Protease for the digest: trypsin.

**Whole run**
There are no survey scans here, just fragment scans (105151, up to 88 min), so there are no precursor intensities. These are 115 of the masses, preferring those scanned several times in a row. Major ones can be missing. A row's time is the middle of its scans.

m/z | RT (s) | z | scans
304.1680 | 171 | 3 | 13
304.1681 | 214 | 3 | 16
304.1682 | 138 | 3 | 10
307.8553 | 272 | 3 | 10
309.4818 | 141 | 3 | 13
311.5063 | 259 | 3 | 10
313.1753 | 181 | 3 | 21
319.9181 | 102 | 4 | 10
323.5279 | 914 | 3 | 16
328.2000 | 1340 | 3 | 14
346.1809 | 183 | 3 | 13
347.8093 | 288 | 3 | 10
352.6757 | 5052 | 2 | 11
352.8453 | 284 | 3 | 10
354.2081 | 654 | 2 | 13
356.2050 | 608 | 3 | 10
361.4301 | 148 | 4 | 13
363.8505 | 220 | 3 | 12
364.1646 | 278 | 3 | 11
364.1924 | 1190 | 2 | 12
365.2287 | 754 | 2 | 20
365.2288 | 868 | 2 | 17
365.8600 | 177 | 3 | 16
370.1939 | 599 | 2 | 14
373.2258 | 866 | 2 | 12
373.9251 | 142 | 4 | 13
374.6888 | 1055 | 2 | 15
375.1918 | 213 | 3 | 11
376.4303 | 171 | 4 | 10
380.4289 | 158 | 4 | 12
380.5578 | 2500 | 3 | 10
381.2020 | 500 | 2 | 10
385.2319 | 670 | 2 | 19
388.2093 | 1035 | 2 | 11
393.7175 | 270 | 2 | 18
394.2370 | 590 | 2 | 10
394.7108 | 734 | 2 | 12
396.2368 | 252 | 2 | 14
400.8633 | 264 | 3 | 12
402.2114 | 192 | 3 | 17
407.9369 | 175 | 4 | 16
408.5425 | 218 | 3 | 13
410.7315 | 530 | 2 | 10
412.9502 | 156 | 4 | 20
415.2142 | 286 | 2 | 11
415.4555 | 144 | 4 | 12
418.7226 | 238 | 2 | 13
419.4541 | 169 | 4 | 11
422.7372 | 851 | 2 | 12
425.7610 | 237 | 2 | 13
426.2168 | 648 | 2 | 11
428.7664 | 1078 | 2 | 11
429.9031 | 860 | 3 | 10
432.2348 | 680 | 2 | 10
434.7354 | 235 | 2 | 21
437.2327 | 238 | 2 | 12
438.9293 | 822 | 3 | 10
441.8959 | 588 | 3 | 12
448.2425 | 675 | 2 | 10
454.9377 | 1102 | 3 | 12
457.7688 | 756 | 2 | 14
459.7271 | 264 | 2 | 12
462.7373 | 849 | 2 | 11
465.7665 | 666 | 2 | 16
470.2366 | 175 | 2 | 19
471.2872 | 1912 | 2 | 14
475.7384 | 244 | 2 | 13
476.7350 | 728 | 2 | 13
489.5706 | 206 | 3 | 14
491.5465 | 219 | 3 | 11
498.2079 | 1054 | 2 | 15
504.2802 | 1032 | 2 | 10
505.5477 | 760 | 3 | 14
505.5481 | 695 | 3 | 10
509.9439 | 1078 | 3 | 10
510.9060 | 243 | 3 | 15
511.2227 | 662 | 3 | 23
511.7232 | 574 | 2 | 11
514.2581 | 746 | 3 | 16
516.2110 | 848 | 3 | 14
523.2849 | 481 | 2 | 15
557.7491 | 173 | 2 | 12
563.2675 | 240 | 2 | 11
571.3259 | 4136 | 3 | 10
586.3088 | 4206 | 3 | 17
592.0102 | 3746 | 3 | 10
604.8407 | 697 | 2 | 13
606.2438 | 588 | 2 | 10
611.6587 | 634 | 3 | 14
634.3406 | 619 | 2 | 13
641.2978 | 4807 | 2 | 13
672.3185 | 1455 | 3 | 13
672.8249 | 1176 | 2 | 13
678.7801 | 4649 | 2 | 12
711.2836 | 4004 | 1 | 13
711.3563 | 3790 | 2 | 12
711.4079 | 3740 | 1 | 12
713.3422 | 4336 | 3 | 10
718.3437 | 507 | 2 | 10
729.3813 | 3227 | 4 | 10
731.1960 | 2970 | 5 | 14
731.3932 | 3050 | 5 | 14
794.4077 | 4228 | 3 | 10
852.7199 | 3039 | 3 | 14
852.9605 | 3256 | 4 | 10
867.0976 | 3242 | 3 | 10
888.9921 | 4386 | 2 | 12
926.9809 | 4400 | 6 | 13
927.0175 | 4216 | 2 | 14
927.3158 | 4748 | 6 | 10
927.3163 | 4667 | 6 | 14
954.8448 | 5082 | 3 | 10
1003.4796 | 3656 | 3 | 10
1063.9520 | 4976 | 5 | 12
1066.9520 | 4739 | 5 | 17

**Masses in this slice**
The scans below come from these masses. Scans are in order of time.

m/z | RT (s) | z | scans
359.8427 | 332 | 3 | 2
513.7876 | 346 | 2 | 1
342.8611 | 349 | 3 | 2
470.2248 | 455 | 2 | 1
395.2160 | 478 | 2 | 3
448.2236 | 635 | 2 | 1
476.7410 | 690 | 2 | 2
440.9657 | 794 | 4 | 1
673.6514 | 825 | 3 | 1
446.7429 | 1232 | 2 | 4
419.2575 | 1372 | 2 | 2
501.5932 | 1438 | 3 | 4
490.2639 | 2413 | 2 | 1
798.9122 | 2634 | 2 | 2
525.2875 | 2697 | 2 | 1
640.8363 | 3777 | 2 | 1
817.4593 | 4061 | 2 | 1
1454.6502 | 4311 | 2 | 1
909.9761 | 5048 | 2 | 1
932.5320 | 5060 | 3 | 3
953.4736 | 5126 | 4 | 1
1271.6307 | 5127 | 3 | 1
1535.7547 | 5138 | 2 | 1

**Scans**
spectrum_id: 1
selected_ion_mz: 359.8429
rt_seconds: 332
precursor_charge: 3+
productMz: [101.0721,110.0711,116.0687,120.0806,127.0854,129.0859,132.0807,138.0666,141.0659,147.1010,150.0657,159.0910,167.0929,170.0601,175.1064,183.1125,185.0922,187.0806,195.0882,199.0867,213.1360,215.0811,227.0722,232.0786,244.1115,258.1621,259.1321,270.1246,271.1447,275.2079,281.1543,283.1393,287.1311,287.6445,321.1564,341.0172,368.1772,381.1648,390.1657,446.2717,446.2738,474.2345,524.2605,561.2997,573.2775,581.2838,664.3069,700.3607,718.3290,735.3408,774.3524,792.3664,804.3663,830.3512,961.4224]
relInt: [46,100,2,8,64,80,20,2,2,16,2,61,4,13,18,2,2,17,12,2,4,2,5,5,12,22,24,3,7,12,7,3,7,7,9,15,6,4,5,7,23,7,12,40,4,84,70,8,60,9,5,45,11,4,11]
Match: VWGACN(deam)GNKK
Confidence: 0.98
Peak labels: [(159.0910, "immonium W"), (258.1621, "a2"), (275.2079, "y2"), (281.1543, "y5(2+)"), (368.1772, "y7(2+)"), (446.2717, "y4"), (561.2997, "y5"), (664.3069, "y6"), (735.3408, "y7"), (792.3664, "y8"), (961.4224, "y9-NH3")]

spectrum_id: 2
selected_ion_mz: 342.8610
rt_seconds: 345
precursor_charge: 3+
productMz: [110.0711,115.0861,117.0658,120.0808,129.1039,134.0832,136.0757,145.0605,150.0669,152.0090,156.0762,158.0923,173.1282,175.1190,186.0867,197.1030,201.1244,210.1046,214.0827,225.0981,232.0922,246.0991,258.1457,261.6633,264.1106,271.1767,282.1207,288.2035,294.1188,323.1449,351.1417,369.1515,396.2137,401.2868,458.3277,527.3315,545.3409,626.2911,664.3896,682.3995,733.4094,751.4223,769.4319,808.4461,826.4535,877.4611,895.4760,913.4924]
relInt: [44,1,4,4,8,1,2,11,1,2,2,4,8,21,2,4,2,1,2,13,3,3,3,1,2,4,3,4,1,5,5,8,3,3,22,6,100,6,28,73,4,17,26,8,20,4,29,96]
Match: ISGSHSGLIR
Confidence: 0.99
Peak labels: [(110.0711, "immonium H"), (117.0658, "int. SG-CO"), (145.0605, "int. SG"), (158.0923, "y1-NH3"), (173.1282, "a2"), (175.1190, "y1"), (197.1030, "int. SH-CO"), (201.1244, "b2"), (214.0827, "int. SGS-H2O"), (225.0981, "int. SH"), (232.0922, "int. SGS"), (258.1457, "b3"), (264.1106, "int. GSH-H2O"), (271.1767, "y2-NH3"), (282.1207, "int. GSH"), (288.2035, "y2"), (369.1515, "int. SGSH"), (401.2868, "y3"), (527.3315, "y5-H2O"), (545.3409, "y5"), (626.2911, "b7"), (664.3896, "y6-H2O"), (682.3995, "y6"), (751.4223, "y7-H2O"), (769.4319, "y7"), (808.4461, "y8-H2O"), (826.4535, "y8"), (895.4760, "y9-H2O"), (913.4924, "y9")]

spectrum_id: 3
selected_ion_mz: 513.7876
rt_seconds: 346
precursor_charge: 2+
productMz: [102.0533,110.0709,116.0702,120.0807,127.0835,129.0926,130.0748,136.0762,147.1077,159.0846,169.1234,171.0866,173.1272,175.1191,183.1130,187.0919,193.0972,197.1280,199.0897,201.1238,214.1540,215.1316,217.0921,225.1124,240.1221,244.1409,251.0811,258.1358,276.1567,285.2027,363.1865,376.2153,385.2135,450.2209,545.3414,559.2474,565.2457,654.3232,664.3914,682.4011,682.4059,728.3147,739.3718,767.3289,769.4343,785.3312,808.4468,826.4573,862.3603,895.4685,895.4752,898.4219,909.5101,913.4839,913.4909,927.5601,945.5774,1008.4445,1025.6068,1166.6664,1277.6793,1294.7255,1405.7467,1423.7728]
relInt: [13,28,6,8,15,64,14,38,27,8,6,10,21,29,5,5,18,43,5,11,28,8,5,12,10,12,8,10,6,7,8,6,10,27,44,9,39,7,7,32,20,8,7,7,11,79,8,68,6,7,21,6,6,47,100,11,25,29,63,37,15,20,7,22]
Same neutral mass as scan 2, at another charge and at about the same time. Shared peaks include scan 2's b2, y1, y5, y6, y7, y8 and y9.
Match: ISGSHSGLIR
Confidence: 0.99
Peak labels: [(110.0709, "immonium H"), (173.1272, "a2"), (175.1191, "y1"), (183.1130, "b2-H2O"), (201.1238, "b2"), (376.2153, "y7-H2O(2+)"), (545.3414, "y5"), (664.3914, "y6-H2O"), (682.4011, "y6"), (739.3718, "b8"), (769.4343, "y7"), (808.4468, "y8-H2O"), (826.4573, "y8"), (895.4752, "y9-H2O"), (913.4839, "y9")]

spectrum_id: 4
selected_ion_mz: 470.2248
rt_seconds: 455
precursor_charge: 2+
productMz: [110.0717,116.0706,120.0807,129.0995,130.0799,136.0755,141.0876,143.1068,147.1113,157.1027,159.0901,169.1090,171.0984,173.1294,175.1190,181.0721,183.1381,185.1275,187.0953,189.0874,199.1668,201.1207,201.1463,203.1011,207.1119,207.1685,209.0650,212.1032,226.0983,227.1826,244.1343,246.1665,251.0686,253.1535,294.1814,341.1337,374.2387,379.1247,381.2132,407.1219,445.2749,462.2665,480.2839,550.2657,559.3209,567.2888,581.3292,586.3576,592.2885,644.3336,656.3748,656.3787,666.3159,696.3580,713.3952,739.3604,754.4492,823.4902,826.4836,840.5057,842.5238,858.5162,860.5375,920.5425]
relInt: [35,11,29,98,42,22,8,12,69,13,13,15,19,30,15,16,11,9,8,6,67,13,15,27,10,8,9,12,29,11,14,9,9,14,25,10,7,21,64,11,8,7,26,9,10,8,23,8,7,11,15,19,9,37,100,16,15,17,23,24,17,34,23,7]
Match: ENDTVSFK
Confidence: 0.99
Peak labels: [(120.0807, "immonium F"), (147.1113, "y1"), (294.1814, "y2"), (381.2132, "y3"), (462.2665, "y4-H2O"), (480.2839, "y4"), (581.3292, "y5"), (696.3580, "y6")]

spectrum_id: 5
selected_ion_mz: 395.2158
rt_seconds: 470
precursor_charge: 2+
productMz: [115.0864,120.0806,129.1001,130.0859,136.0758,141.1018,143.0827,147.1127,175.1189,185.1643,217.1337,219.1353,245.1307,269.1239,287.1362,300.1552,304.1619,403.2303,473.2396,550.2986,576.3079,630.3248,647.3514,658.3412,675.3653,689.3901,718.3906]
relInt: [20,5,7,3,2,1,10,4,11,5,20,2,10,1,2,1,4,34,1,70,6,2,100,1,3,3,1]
Match: AAPFVER
Confidence: 0.99
Peak labels: [(115.0864, "a2"), (120.0806, "immonium F"), (143.0827, "b2"), (175.1189, "y1"), (217.1337, "int. PF-CO"), (245.1307, "int. PF"), (287.1362, "y2-NH3"), (304.1619, "y2"), (403.2303, "y3"), (473.2396, "int. PFVE"), (550.2986, "y4"), (630.3248, "y5-NH3"), (647.3514, "y5"), (718.3906, "y6")]

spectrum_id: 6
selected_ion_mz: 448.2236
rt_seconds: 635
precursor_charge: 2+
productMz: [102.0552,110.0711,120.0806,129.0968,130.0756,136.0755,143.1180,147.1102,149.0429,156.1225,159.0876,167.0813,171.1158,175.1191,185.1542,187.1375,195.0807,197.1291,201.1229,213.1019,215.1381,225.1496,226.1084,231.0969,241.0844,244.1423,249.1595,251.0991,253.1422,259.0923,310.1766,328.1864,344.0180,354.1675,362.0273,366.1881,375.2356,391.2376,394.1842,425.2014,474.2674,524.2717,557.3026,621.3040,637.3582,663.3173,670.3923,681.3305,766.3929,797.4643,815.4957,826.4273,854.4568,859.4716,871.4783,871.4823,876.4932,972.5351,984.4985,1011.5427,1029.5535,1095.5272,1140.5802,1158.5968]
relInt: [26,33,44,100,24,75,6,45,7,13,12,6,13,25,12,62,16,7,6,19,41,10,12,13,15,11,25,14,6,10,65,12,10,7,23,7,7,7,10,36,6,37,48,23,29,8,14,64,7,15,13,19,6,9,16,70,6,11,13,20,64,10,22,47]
Match: EELVDYK
Confidence: 0.99
Peak labels: [(102.0552, "a1"), (136.0755, "immonium Y"), (147.1102, "y1"), (231.0969, "a2"), (241.0844, "b2-H2O"), (259.0923, "b2"), (310.1766, "y2"), (328.1864, "int. LVD"), (354.1675, "b3-H2O"), (425.2014, "y3"), (524.2717, "y4"), (637.3582, "y5"), (766.3929, "y6")]

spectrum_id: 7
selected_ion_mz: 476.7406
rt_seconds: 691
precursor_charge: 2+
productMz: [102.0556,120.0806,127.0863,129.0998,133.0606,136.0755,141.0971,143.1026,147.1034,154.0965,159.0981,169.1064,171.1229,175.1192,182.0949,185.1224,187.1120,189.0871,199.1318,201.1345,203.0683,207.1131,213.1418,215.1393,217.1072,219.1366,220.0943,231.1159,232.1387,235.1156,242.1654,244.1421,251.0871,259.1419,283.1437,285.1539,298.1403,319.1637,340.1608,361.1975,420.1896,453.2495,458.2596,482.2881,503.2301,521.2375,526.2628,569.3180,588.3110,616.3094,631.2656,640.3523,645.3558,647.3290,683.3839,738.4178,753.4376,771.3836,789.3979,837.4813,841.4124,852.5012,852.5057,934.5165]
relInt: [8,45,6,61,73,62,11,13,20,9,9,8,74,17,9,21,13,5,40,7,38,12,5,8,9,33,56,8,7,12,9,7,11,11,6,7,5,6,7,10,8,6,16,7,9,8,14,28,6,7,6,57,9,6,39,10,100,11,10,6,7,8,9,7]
Match: YAGQTIVSN
Confidence: 0.99
Peak labels: [(133.0606, "y1"), (136.0755, "immonium Y"), (203.0683, "y2-NH3"), (207.1131, "a2"), (220.0943, "y2"), (319.1637, "y3"), (420.1896, "b4"), (503.2301, "b5-H2O"), (521.2375, "b5"), (616.3094, "b6-H2O"), (789.3979, "y8")]

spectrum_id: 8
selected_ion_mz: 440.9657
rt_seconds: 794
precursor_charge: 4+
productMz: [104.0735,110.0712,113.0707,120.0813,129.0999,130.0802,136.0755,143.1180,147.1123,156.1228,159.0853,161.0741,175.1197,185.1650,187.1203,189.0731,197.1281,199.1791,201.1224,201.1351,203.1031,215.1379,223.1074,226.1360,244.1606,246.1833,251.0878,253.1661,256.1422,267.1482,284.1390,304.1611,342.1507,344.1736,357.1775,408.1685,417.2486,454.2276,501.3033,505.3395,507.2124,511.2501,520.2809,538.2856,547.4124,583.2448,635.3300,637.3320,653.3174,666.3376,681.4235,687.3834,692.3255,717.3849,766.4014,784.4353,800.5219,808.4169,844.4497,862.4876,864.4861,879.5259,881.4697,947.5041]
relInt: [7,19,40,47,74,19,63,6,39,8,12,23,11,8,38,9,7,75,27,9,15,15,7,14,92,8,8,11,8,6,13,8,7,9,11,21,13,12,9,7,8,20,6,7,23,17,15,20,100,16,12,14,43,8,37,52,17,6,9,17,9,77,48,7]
Match: GHFTNQEYPWEKPK
Confidence: 0.85
Peak labels: [(110.0712, "immonium H"), (120.0813, "immonium F"), (136.0755, "immonium Y"), (147.1123, "y1"), (342.1507, "b3"), (501.3033, "y4"), (687.3834, "y5"), (784.4353, "y6"), (947.5041, "y7")]

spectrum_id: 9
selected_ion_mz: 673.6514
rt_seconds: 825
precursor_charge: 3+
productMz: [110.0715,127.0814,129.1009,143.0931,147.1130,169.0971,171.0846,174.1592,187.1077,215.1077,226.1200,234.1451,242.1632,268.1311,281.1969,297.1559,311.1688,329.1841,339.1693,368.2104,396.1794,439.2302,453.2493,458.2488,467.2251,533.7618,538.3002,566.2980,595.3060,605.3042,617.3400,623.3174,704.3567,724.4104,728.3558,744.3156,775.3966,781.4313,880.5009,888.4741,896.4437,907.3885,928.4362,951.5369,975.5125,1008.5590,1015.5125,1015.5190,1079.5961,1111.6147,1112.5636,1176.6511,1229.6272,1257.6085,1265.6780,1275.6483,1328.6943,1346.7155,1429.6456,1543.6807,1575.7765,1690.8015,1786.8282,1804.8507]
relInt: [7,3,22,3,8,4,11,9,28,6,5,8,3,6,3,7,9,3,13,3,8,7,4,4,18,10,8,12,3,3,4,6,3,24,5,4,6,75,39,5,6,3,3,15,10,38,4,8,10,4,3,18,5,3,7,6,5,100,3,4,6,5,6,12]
Match: DVNDGKDYHSLANNLESK
Confidence: 0.99
Peak labels: [(110.0715, "immonium H"), (129.1009, "y1-H2O"), (147.1130, "y1"), (187.1077, "a2"), (234.1451, "y2"), (704.3567, "y6"), (744.3156, "b7"), (775.3966, "y7"), (888.4741, "y8"), (907.3885, "b8"), (975.5125, "y9"), (1112.5636, "y10"), (1257.6085, "y11-H2O"), (1275.6483, "y11"), (1429.6456, "b13"), (1543.6807, "b14"), (1575.7765, "y14"), (1690.8015, "y15"), (1786.8282, "y16-H2O"), (1804.8507, "y16")]

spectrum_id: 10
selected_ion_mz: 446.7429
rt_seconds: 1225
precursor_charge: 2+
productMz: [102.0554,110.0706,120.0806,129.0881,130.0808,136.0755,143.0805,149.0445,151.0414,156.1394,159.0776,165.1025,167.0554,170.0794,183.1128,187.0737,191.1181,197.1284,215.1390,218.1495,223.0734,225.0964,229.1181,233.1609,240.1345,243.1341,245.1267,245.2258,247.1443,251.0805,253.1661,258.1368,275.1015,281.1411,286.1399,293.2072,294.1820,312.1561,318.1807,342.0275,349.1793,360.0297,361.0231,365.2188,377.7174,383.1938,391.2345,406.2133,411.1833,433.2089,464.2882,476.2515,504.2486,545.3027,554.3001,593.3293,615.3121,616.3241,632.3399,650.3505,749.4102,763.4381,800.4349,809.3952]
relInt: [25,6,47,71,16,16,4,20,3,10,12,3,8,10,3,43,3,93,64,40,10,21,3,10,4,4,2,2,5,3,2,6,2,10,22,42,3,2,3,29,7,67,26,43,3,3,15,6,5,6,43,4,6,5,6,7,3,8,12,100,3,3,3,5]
Match: EIGEVFAK
Confidence: 0.99
Peak labels: [(102.0554, "a1"), (120.0806, "immonium F"), (215.1390, "a2"), (218.1495, "y2"), (243.1341, "b2"), (286.1399, "int. GEV"), (318.1807, "int. VFA"), (365.2188, "y3"), (411.1833, "b4-H2O"), (433.2089, "int. GEVF"), (464.2882, "y4"), (593.3293, "y5"), (632.3399, "y6-H2O"), (650.3505, "y6"), (763.4381, "y7")]

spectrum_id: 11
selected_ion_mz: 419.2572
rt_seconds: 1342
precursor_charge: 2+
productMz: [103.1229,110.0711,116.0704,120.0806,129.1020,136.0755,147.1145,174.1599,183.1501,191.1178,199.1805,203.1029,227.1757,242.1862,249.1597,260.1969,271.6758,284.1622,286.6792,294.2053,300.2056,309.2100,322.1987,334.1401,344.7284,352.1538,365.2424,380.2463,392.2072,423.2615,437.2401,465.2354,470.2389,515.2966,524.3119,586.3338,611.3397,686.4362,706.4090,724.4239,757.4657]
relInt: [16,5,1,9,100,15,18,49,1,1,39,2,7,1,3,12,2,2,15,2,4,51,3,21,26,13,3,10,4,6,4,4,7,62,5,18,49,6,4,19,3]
Match: LLSTYIK
Confidence: 0.99
Peak labels: [(129.1020, "y1-H2O"), (136.0755, "immonium Y"), (147.1145, "y1"), (199.1805, "a2"), (227.1757, "b2"), (242.1862, "y2-H2O"), (260.1969, "y2"), (334.1401, "int. STY-H2O"), (352.1538, "int. STY"), (423.2615, "y3"), (465.2354, "int. LSTY"), (524.3119, "y4"), (611.3397, "y5"), (706.4090, "y6-H2O"), (724.4239, "y6")]

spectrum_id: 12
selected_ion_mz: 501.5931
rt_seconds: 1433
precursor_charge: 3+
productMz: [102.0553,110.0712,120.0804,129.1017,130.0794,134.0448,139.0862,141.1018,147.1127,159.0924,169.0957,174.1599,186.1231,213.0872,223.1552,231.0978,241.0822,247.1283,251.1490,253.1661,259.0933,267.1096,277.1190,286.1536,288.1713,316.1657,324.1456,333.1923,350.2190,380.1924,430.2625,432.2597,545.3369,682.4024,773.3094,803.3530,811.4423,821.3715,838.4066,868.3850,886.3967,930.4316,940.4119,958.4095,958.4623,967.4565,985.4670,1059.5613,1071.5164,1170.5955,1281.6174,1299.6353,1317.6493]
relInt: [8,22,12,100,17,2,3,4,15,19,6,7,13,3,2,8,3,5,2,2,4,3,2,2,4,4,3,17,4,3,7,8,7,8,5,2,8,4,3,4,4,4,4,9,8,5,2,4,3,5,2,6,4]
Match: GKEETFEHIVWK
Confidence: 0.99
Peak labels: [(102.0553, "immonium E"), (110.0712, "immonium H"), (120.0804, "immonium F"), (129.1017, "y1-H2O"), (147.1127, "y1"), (159.0924, "immonium W"), (169.0957, "b2-NH3"), (186.1231, "b2"), (213.0872, "int. ET-H2O"), (223.1552, "int. HI-CO"), (231.0978, "int. ET"), (241.0822, "int. EE-H2O"), (251.1490, "int. HI"), (259.0933, "int. EE"), (267.1096, "int. EH"), (277.1190, "int. FE"), (286.1536, "int. VW"), (316.1657, "y2-NH3"), (333.1923, "y2"), (350.2190, "int. HIV"), (380.1924, "int. EHI"), (432.2597, "y3"), (545.3369, "y4"), (682.4024, "y5"), (803.3530, "b7-H2O"), (811.4423, "y6"), (821.3715, "b7"), (940.4119, "b8-H2O"), (1059.5613, "y8"), (1071.5164, "b9"), (1170.5955, "b10"), (1299.6353, "y10-H2O"), (1317.6493, "y10")]

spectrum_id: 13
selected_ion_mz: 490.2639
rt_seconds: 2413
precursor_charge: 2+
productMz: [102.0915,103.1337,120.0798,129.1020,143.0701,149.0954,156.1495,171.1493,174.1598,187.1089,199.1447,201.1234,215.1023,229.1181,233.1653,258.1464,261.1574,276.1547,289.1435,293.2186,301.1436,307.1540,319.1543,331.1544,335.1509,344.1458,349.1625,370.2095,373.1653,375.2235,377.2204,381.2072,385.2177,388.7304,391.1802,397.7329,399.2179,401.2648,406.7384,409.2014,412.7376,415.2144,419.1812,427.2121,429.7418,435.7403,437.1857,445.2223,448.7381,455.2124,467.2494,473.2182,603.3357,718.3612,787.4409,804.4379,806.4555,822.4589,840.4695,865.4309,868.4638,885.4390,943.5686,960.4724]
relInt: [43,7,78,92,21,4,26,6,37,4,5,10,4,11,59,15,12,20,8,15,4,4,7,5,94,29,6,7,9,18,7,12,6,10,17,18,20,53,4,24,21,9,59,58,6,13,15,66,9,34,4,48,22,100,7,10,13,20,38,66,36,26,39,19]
Match: LFDLDVEK at M+1
Confidence: 0.99
Peak labels: [(120.0798, "immonium F"), (129.1020, "y1-H2O"), (233.1653, "a2"), (258.1464, "y2-H2O"), (261.1574, "b2"), (276.1547, "y2"), (344.1458, "int. DLD"), (375.2235, "y3"), (473.2182, "y4-NH3"), (603.3357, "y5"), (718.3612, "y6"), (865.4309, "y7")]

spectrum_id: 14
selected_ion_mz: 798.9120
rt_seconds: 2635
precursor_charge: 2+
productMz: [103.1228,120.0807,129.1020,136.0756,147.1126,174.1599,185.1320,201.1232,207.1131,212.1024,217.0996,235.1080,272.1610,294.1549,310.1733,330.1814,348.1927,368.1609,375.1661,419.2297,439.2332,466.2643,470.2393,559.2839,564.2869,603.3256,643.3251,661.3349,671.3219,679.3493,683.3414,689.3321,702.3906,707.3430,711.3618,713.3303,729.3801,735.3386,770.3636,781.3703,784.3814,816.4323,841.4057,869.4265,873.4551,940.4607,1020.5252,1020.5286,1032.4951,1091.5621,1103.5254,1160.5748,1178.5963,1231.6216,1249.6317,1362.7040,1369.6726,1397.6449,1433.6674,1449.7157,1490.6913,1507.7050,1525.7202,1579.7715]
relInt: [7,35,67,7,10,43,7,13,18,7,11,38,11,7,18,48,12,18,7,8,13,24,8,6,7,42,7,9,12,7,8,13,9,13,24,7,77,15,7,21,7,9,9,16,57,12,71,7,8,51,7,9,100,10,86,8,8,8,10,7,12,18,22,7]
Match: FSIASAFGNVHGVYK
Confidence: 0.99
Peak labels: [(120.0807, "immonium F"), (129.1020, "y1-H2O"), (136.0756, "immonium Y"), (147.1126, "y1"), (201.1232, "int. SI"), (207.1131, "a2"), (217.0996, "b2-H2O"), (235.1080, "b2"), (272.1610, "int. SIA"), (294.1549, "int. VHG"), (310.1733, "y2"), (330.1814, "b3-H2O"), (348.1927, "b3"), (419.2297, "b4"), (466.2643, "y4"), (559.2839, "b6-H2O"), (603.3256, "y5"), (702.3906, "y6"), (816.4323, "y7"), (873.4551, "y8"), (1020.5252, "y9"), (1091.5621, "y10"), (1160.5748, "y11-H2O"), (1178.5963, "y11"), (1231.6216, "y12-H2O"), (1249.6317, "y12"), (1362.7040, "y13"), (1433.6674, "b14-NH3")]

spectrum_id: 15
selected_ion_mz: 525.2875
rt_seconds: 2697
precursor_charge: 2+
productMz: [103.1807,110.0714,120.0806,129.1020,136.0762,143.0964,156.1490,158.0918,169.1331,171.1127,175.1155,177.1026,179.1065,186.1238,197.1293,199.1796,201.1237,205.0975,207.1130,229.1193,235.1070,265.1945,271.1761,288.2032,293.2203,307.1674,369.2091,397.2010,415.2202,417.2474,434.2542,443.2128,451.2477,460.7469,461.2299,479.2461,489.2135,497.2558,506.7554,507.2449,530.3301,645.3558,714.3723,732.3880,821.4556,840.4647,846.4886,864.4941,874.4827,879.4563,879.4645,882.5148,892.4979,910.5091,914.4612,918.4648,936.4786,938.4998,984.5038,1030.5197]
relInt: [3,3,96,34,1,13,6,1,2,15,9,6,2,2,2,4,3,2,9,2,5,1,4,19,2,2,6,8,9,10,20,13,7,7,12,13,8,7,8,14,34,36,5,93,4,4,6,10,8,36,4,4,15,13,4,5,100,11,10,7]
Match: LGFSDIELR
Confidence: 0.99
Peak labels: [(120.0806, "immonium F"), (158.0918, "y1-NH3"), (171.1127, "b2"), (177.1026, "int. GF-CO"), (201.1237, "int. DI-CO"), (205.0975, "int. GF"), (207.1130, "int. FS-CO"), (229.1193, "int. DI"), (235.1070, "int. FS"), (271.1761, "y2-NH3"), (288.2032, "y2"), (417.2474, "y3"), (530.3301, "y4"), (645.3558, "y5"), (714.3723, "y6-H2O"), (732.3880, "y6"), (879.4563, "y7"), (918.4648, "y8-H2O"), (936.4786, "y8")]

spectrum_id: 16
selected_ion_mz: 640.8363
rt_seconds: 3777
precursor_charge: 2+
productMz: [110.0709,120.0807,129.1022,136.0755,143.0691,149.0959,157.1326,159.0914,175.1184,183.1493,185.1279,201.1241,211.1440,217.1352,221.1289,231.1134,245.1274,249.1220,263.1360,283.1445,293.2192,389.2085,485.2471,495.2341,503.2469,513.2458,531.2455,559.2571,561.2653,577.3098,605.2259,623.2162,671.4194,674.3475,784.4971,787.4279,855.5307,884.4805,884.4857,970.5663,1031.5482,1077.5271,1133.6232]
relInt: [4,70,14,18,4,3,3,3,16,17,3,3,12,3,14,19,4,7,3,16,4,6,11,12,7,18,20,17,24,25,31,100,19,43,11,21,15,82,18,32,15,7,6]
Match: FTFPIIGDVDR at M+1
Confidence: 0.99
Peak labels: [(120.0807, "immonium F"), (175.1184, "y1"), (221.1289, "a2"), (231.1134, "b2-H2O"), (249.1220, "b2"), (389.2085, "y3"), (561.2653, "y5"), (674.3475, "y6"), (787.4279, "y7"), (884.4857, "y8"), (1031.5482, "y9")]

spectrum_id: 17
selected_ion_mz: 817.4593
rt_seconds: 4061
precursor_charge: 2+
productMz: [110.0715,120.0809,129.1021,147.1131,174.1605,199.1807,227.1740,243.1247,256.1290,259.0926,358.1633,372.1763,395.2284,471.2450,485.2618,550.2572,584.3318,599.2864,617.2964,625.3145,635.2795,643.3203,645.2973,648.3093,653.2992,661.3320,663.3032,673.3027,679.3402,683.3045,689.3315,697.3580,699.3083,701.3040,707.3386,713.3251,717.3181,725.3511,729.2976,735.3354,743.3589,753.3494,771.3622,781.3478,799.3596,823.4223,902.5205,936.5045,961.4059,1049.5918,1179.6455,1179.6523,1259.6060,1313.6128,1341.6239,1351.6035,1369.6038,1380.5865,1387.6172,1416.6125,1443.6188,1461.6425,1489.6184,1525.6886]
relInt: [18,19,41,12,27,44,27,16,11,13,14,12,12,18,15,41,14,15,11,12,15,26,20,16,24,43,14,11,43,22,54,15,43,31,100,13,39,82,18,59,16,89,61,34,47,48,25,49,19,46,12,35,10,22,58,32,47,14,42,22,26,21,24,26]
Match: LIEEVIIGEEIFTK at M+1
Confidence: 0.95
Peak labels: [(120.0809, "immonium F"), (129.1021, "y1-H2O"), (147.1131, "y1"), (199.1807, "a2"), (227.1740, "b2"), (395.2284, "y3"), (485.2618, "b4"), (584.3318, "b5"), (823.4223, "y7"), (936.5045, "y8"), (1049.5918, "y9")]

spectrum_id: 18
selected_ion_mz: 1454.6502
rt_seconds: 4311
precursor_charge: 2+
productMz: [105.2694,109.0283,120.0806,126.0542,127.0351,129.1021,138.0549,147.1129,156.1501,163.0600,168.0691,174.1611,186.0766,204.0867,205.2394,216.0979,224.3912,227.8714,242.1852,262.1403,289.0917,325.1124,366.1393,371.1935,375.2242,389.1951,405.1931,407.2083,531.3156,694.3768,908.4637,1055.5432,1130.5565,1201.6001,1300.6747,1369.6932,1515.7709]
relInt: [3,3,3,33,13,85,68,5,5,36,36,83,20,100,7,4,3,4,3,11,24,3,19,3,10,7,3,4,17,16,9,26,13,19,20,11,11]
Match: no confident match

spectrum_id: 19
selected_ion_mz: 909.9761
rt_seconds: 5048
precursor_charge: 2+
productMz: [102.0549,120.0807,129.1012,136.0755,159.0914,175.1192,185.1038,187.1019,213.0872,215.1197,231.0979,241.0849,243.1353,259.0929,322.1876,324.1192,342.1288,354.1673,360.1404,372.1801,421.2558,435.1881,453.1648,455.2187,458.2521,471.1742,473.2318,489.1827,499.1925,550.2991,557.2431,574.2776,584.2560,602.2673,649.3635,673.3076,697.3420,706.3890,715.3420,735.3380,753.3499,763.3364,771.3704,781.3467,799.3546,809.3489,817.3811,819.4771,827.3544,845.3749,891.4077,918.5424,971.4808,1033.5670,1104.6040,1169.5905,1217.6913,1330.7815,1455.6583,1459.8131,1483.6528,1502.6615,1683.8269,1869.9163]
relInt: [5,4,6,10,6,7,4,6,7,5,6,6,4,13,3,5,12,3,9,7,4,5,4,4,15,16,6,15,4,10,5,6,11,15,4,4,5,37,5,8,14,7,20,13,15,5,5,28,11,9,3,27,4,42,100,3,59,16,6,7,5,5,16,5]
Match: ETEELIADVLGVEVFR
Confidence: 0.99
Peak labels: [(102.0549, "a1"), (120.0807, "immonium F"), (175.1192, "y1"), (213.0872, "b2-H2O"), (231.0979, "b2"), (243.1353, "int. EL"), (259.0929, "int. EE"), (322.1876, "y2"), (342.1288, "b3-H2O"), (360.1404, "b3"), (421.2558, "y3"), (471.1742, "b4-H2O"), (489.1827, "b4"), (550.2991, "y4"), (584.2560, "b5-H2O"), (602.2673, "b5"), (649.3635, "y5"), (697.3420, "b6-H2O"), (706.3890, "y6"), (819.4771, "y7"), (918.5424, "y8"), (1033.5670, "y9"), (1104.6040, "y10"), (1217.6913, "y11"), (1330.7815, "y12"), (1459.8131, "y13")]

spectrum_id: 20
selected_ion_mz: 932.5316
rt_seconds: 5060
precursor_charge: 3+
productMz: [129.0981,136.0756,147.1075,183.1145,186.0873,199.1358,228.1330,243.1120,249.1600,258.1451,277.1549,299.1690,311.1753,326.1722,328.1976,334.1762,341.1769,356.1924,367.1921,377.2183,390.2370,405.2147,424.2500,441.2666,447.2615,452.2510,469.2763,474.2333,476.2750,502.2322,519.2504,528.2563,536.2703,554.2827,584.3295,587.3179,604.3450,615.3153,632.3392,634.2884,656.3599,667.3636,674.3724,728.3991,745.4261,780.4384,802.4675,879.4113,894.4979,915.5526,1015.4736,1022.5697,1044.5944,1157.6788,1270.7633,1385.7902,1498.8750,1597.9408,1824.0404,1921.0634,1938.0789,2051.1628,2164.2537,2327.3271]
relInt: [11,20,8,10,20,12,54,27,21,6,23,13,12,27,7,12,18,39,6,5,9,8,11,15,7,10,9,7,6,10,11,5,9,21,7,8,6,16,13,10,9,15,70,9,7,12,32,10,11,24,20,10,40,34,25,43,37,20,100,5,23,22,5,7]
Match: INAGLYILNPEVIDLIELKPTSIEK
Confidence: 0.99
Peak labels: [(136.0756, "immonium Y"), (186.0873, "int. NA"), (228.1330, "b2"), (249.1600, "int. LY-CO"), (258.1451, "y2-H2O"), (277.1549, "int. LY"), (299.1690, "b3"), (326.1722, "int. PEV"), (328.1976, "a4"), (334.1762, "int. GLY"), (356.1924, "b4"), (390.2370, "int. LYI"), (405.2147, "int. AGLY"), (447.2615, "int. GLYI"), (452.2510, "b5-NH3"), (469.2763, "b5"), (476.2750, "y4"), (554.2827, "int. PEVID"), (604.3450, "a6"), (615.3153, "b6-NH3"), (632.3392, "b6"), (656.3599, "y6-H2O"), (667.3636, "int. PEVIDL"), (674.3724, "y6"), (728.3991, "b7-NH3"), (745.4261, "b7"), (802.4675, "y7"), (915.5526, "y8"), (1044.5944, "y9"), (1157.6788, "y10"), (1270.7633, "y11"), (1385.7902, "y12"), (1498.8750, "y13"), (1597.9408, "y14"), (1824.0404, "y16"), (1921.0634, "y17-NH3"), (1938.0789, "y17"), (2051.1628, "y18"), (2164.2537, "y19"), (2327.3271, "y20")]

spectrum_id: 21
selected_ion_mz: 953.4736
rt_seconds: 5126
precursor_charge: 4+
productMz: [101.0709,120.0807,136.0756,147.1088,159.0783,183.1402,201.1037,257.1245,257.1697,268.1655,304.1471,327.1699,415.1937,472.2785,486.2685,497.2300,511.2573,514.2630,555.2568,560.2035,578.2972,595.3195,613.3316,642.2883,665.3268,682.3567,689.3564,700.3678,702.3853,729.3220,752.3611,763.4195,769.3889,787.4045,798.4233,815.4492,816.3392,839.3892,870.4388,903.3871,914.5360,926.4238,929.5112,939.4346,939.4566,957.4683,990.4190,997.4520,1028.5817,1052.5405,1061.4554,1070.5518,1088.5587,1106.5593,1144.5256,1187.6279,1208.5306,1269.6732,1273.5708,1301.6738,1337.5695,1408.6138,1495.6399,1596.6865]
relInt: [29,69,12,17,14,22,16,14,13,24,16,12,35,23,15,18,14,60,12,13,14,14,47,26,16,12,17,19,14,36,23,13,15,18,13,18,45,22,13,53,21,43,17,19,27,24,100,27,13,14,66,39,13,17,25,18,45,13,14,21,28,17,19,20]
Match: ASQQVVSSTSLVNPLGISSFIVTSAEFASSSSSM(ox)NFK
Confidence: 0.99
Peak labels: [(101.0709, "immonium Q"), (120.0807, "immonium F"), (159.0783, "b2"), (257.1245, "int. QQ"), (268.1655, "int. PLG"), (415.1937, "b4"), (486.2685, "a5"), (497.2300, "b5-NH3"), (514.2630, "b5"), (555.2568, "y4"), (578.2972, "y5-CH4SO"), (595.3195, "b6-H2O"), (613.3316, "b6"), (642.2883, "y5"), (665.3268, "y6-CH4SO"), (682.3567, "b7-H2O"), (700.3678, "b7"), (729.3220, "y6"), (752.3611, "y7-CH4SO"), (769.3889, "b8-H2O"), (787.4045, "b8"), (839.3892, "y8-CH4SO"), (870.4388, "b9-H2O"), (903.3871, "y8"), (926.4238, "y9-CH4SO"), (957.4683, "b10-H2O"), (990.4190, "y9"), (1061.4554, "y10"), (1070.5518, "b11-H2O"), (1088.5587, "b11"), (1144.5256, "y11-CH4SO"), (1187.6279, "b12"), (1208.5306, "y11"), (1273.5708, "y12-CH4SO"), (1301.6738, "b13"), (1337.5695, "y12"), (1408.6138, "y13"), (1495.6399, "y14"), (1596.6865, "y15")]

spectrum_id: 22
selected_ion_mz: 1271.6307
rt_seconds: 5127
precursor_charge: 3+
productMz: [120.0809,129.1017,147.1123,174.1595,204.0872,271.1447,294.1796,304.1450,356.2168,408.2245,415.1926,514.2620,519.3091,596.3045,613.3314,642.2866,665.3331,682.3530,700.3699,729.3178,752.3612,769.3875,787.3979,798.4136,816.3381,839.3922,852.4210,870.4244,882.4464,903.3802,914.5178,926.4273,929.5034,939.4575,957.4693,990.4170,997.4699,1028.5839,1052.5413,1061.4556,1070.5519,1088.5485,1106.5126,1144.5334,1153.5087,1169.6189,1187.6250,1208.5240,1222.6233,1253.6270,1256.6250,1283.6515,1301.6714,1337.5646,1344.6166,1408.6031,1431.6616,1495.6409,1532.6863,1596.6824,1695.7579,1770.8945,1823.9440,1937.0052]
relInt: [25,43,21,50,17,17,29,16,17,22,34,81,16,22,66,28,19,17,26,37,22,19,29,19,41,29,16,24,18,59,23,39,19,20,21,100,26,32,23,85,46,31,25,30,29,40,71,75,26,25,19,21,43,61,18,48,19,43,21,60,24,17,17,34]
Match: ASQQVVSSTSLVNPLGISSFIVTSAEFASSSSSM(ox)NFK at M+2
Confidence: 0.99
Peak labels: [(120.0809, "immonium F"), (129.1017, "y1-H2O"), (147.1123, "y1"), (294.1796, "y2"), (408.2245, "y3"), (415.1926, "b4"), (514.2620, "b5"), (596.3045, "b6-NH3"), (613.3314, "b6"), (642.2866, "y5"), (682.3530, "b7-H2O"), (700.3699, "b7"), (729.3178, "y6"), (752.3612, "y7-CH4SO"), (769.3875, "b8-H2O"), (787.3979, "b8"), (839.3922, "y8-CH4SO"), (870.4244, "b9-H2O"), (903.3802, "y8"), (957.4693, "b10-H2O"), (990.4170, "y9"), (1061.4556, "y10"), (1070.5519, "b11-H2O"), (1088.5485, "b11"), (1169.6189, "b12-H2O"), (1187.6250, "b12"), (1208.5240, "y11"), (1283.6515, "b13-H2O"), (1301.6714, "b13"), (1337.5646, "y12"), (1408.6031, "y13"), (1495.6409, "y14"), (1532.6863, "y15-CH4SO"), (1596.6824, "y15"), (1695.7579, "y16")]

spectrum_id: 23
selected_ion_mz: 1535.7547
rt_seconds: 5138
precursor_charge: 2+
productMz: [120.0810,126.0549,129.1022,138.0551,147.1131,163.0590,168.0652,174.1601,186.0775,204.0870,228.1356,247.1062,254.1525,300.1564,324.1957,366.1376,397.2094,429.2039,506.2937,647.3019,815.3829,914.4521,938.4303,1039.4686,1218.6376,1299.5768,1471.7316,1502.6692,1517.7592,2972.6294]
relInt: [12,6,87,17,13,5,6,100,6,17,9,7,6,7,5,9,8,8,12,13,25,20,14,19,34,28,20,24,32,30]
Match: EAVESADLVLSVGALLSDFNTGSFSYSYK at M+1
Confidence: 0.90
Peak labels: [(120.0810, "immonium F"), (129.1022, "y1-H2O"), (147.1131, "y1"), (228.1356, "int. VGA"), (300.1564, "b3"), (397.2094, "y3"), (429.2039, "b4"), (647.3019, "y5"), (815.3829, "b8"), (914.4521, "b9"), (938.4303, "y8"), (1039.4686, "y9"), (1502.6692, "y13")]

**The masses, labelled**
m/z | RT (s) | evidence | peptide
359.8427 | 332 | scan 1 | VWGACN(deam)GNKK
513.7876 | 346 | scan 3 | ISGSHSGLIR
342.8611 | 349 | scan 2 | ISGSHSGLIR
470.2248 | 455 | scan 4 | ENDTVSFK
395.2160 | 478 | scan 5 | AAPFVER
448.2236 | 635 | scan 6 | EELVDYK
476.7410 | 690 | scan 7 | YAGQTIVSN
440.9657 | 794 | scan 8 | GHFTNQEYPWEKPK
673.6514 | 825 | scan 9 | DVNDGKDYHSLANNLESK
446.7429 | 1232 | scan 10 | EIGEVFAK
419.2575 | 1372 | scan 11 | LLSTYIK
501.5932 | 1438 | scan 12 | GKEETFEHIVWK
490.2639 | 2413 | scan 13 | LFDLDVEK at M+1
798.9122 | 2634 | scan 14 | FSIASAFGNVHGVYK
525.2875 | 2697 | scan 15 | LGFSDIELR
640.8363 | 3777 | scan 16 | FTFPIIGDVDR at M+1
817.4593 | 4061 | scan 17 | LIEEVIIGEEIFTK at M+1
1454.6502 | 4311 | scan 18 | unknown
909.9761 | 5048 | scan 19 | ETEELIADVLGVEVFR
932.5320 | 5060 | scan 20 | INAGLYILNPEVIDLIELKPTSIEK
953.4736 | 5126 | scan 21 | ASQQVVSSTSLVNPLGISSFIVTSAEFASSSSSM(ox)NFK
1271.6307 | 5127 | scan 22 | ASQQVVSSTSLVNPLGISSFIVTSAEFASSSSSM(ox)NFK at M+2
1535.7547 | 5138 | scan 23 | EAVESADLVLSVGALLSDFNTGSFSYSYK at M+1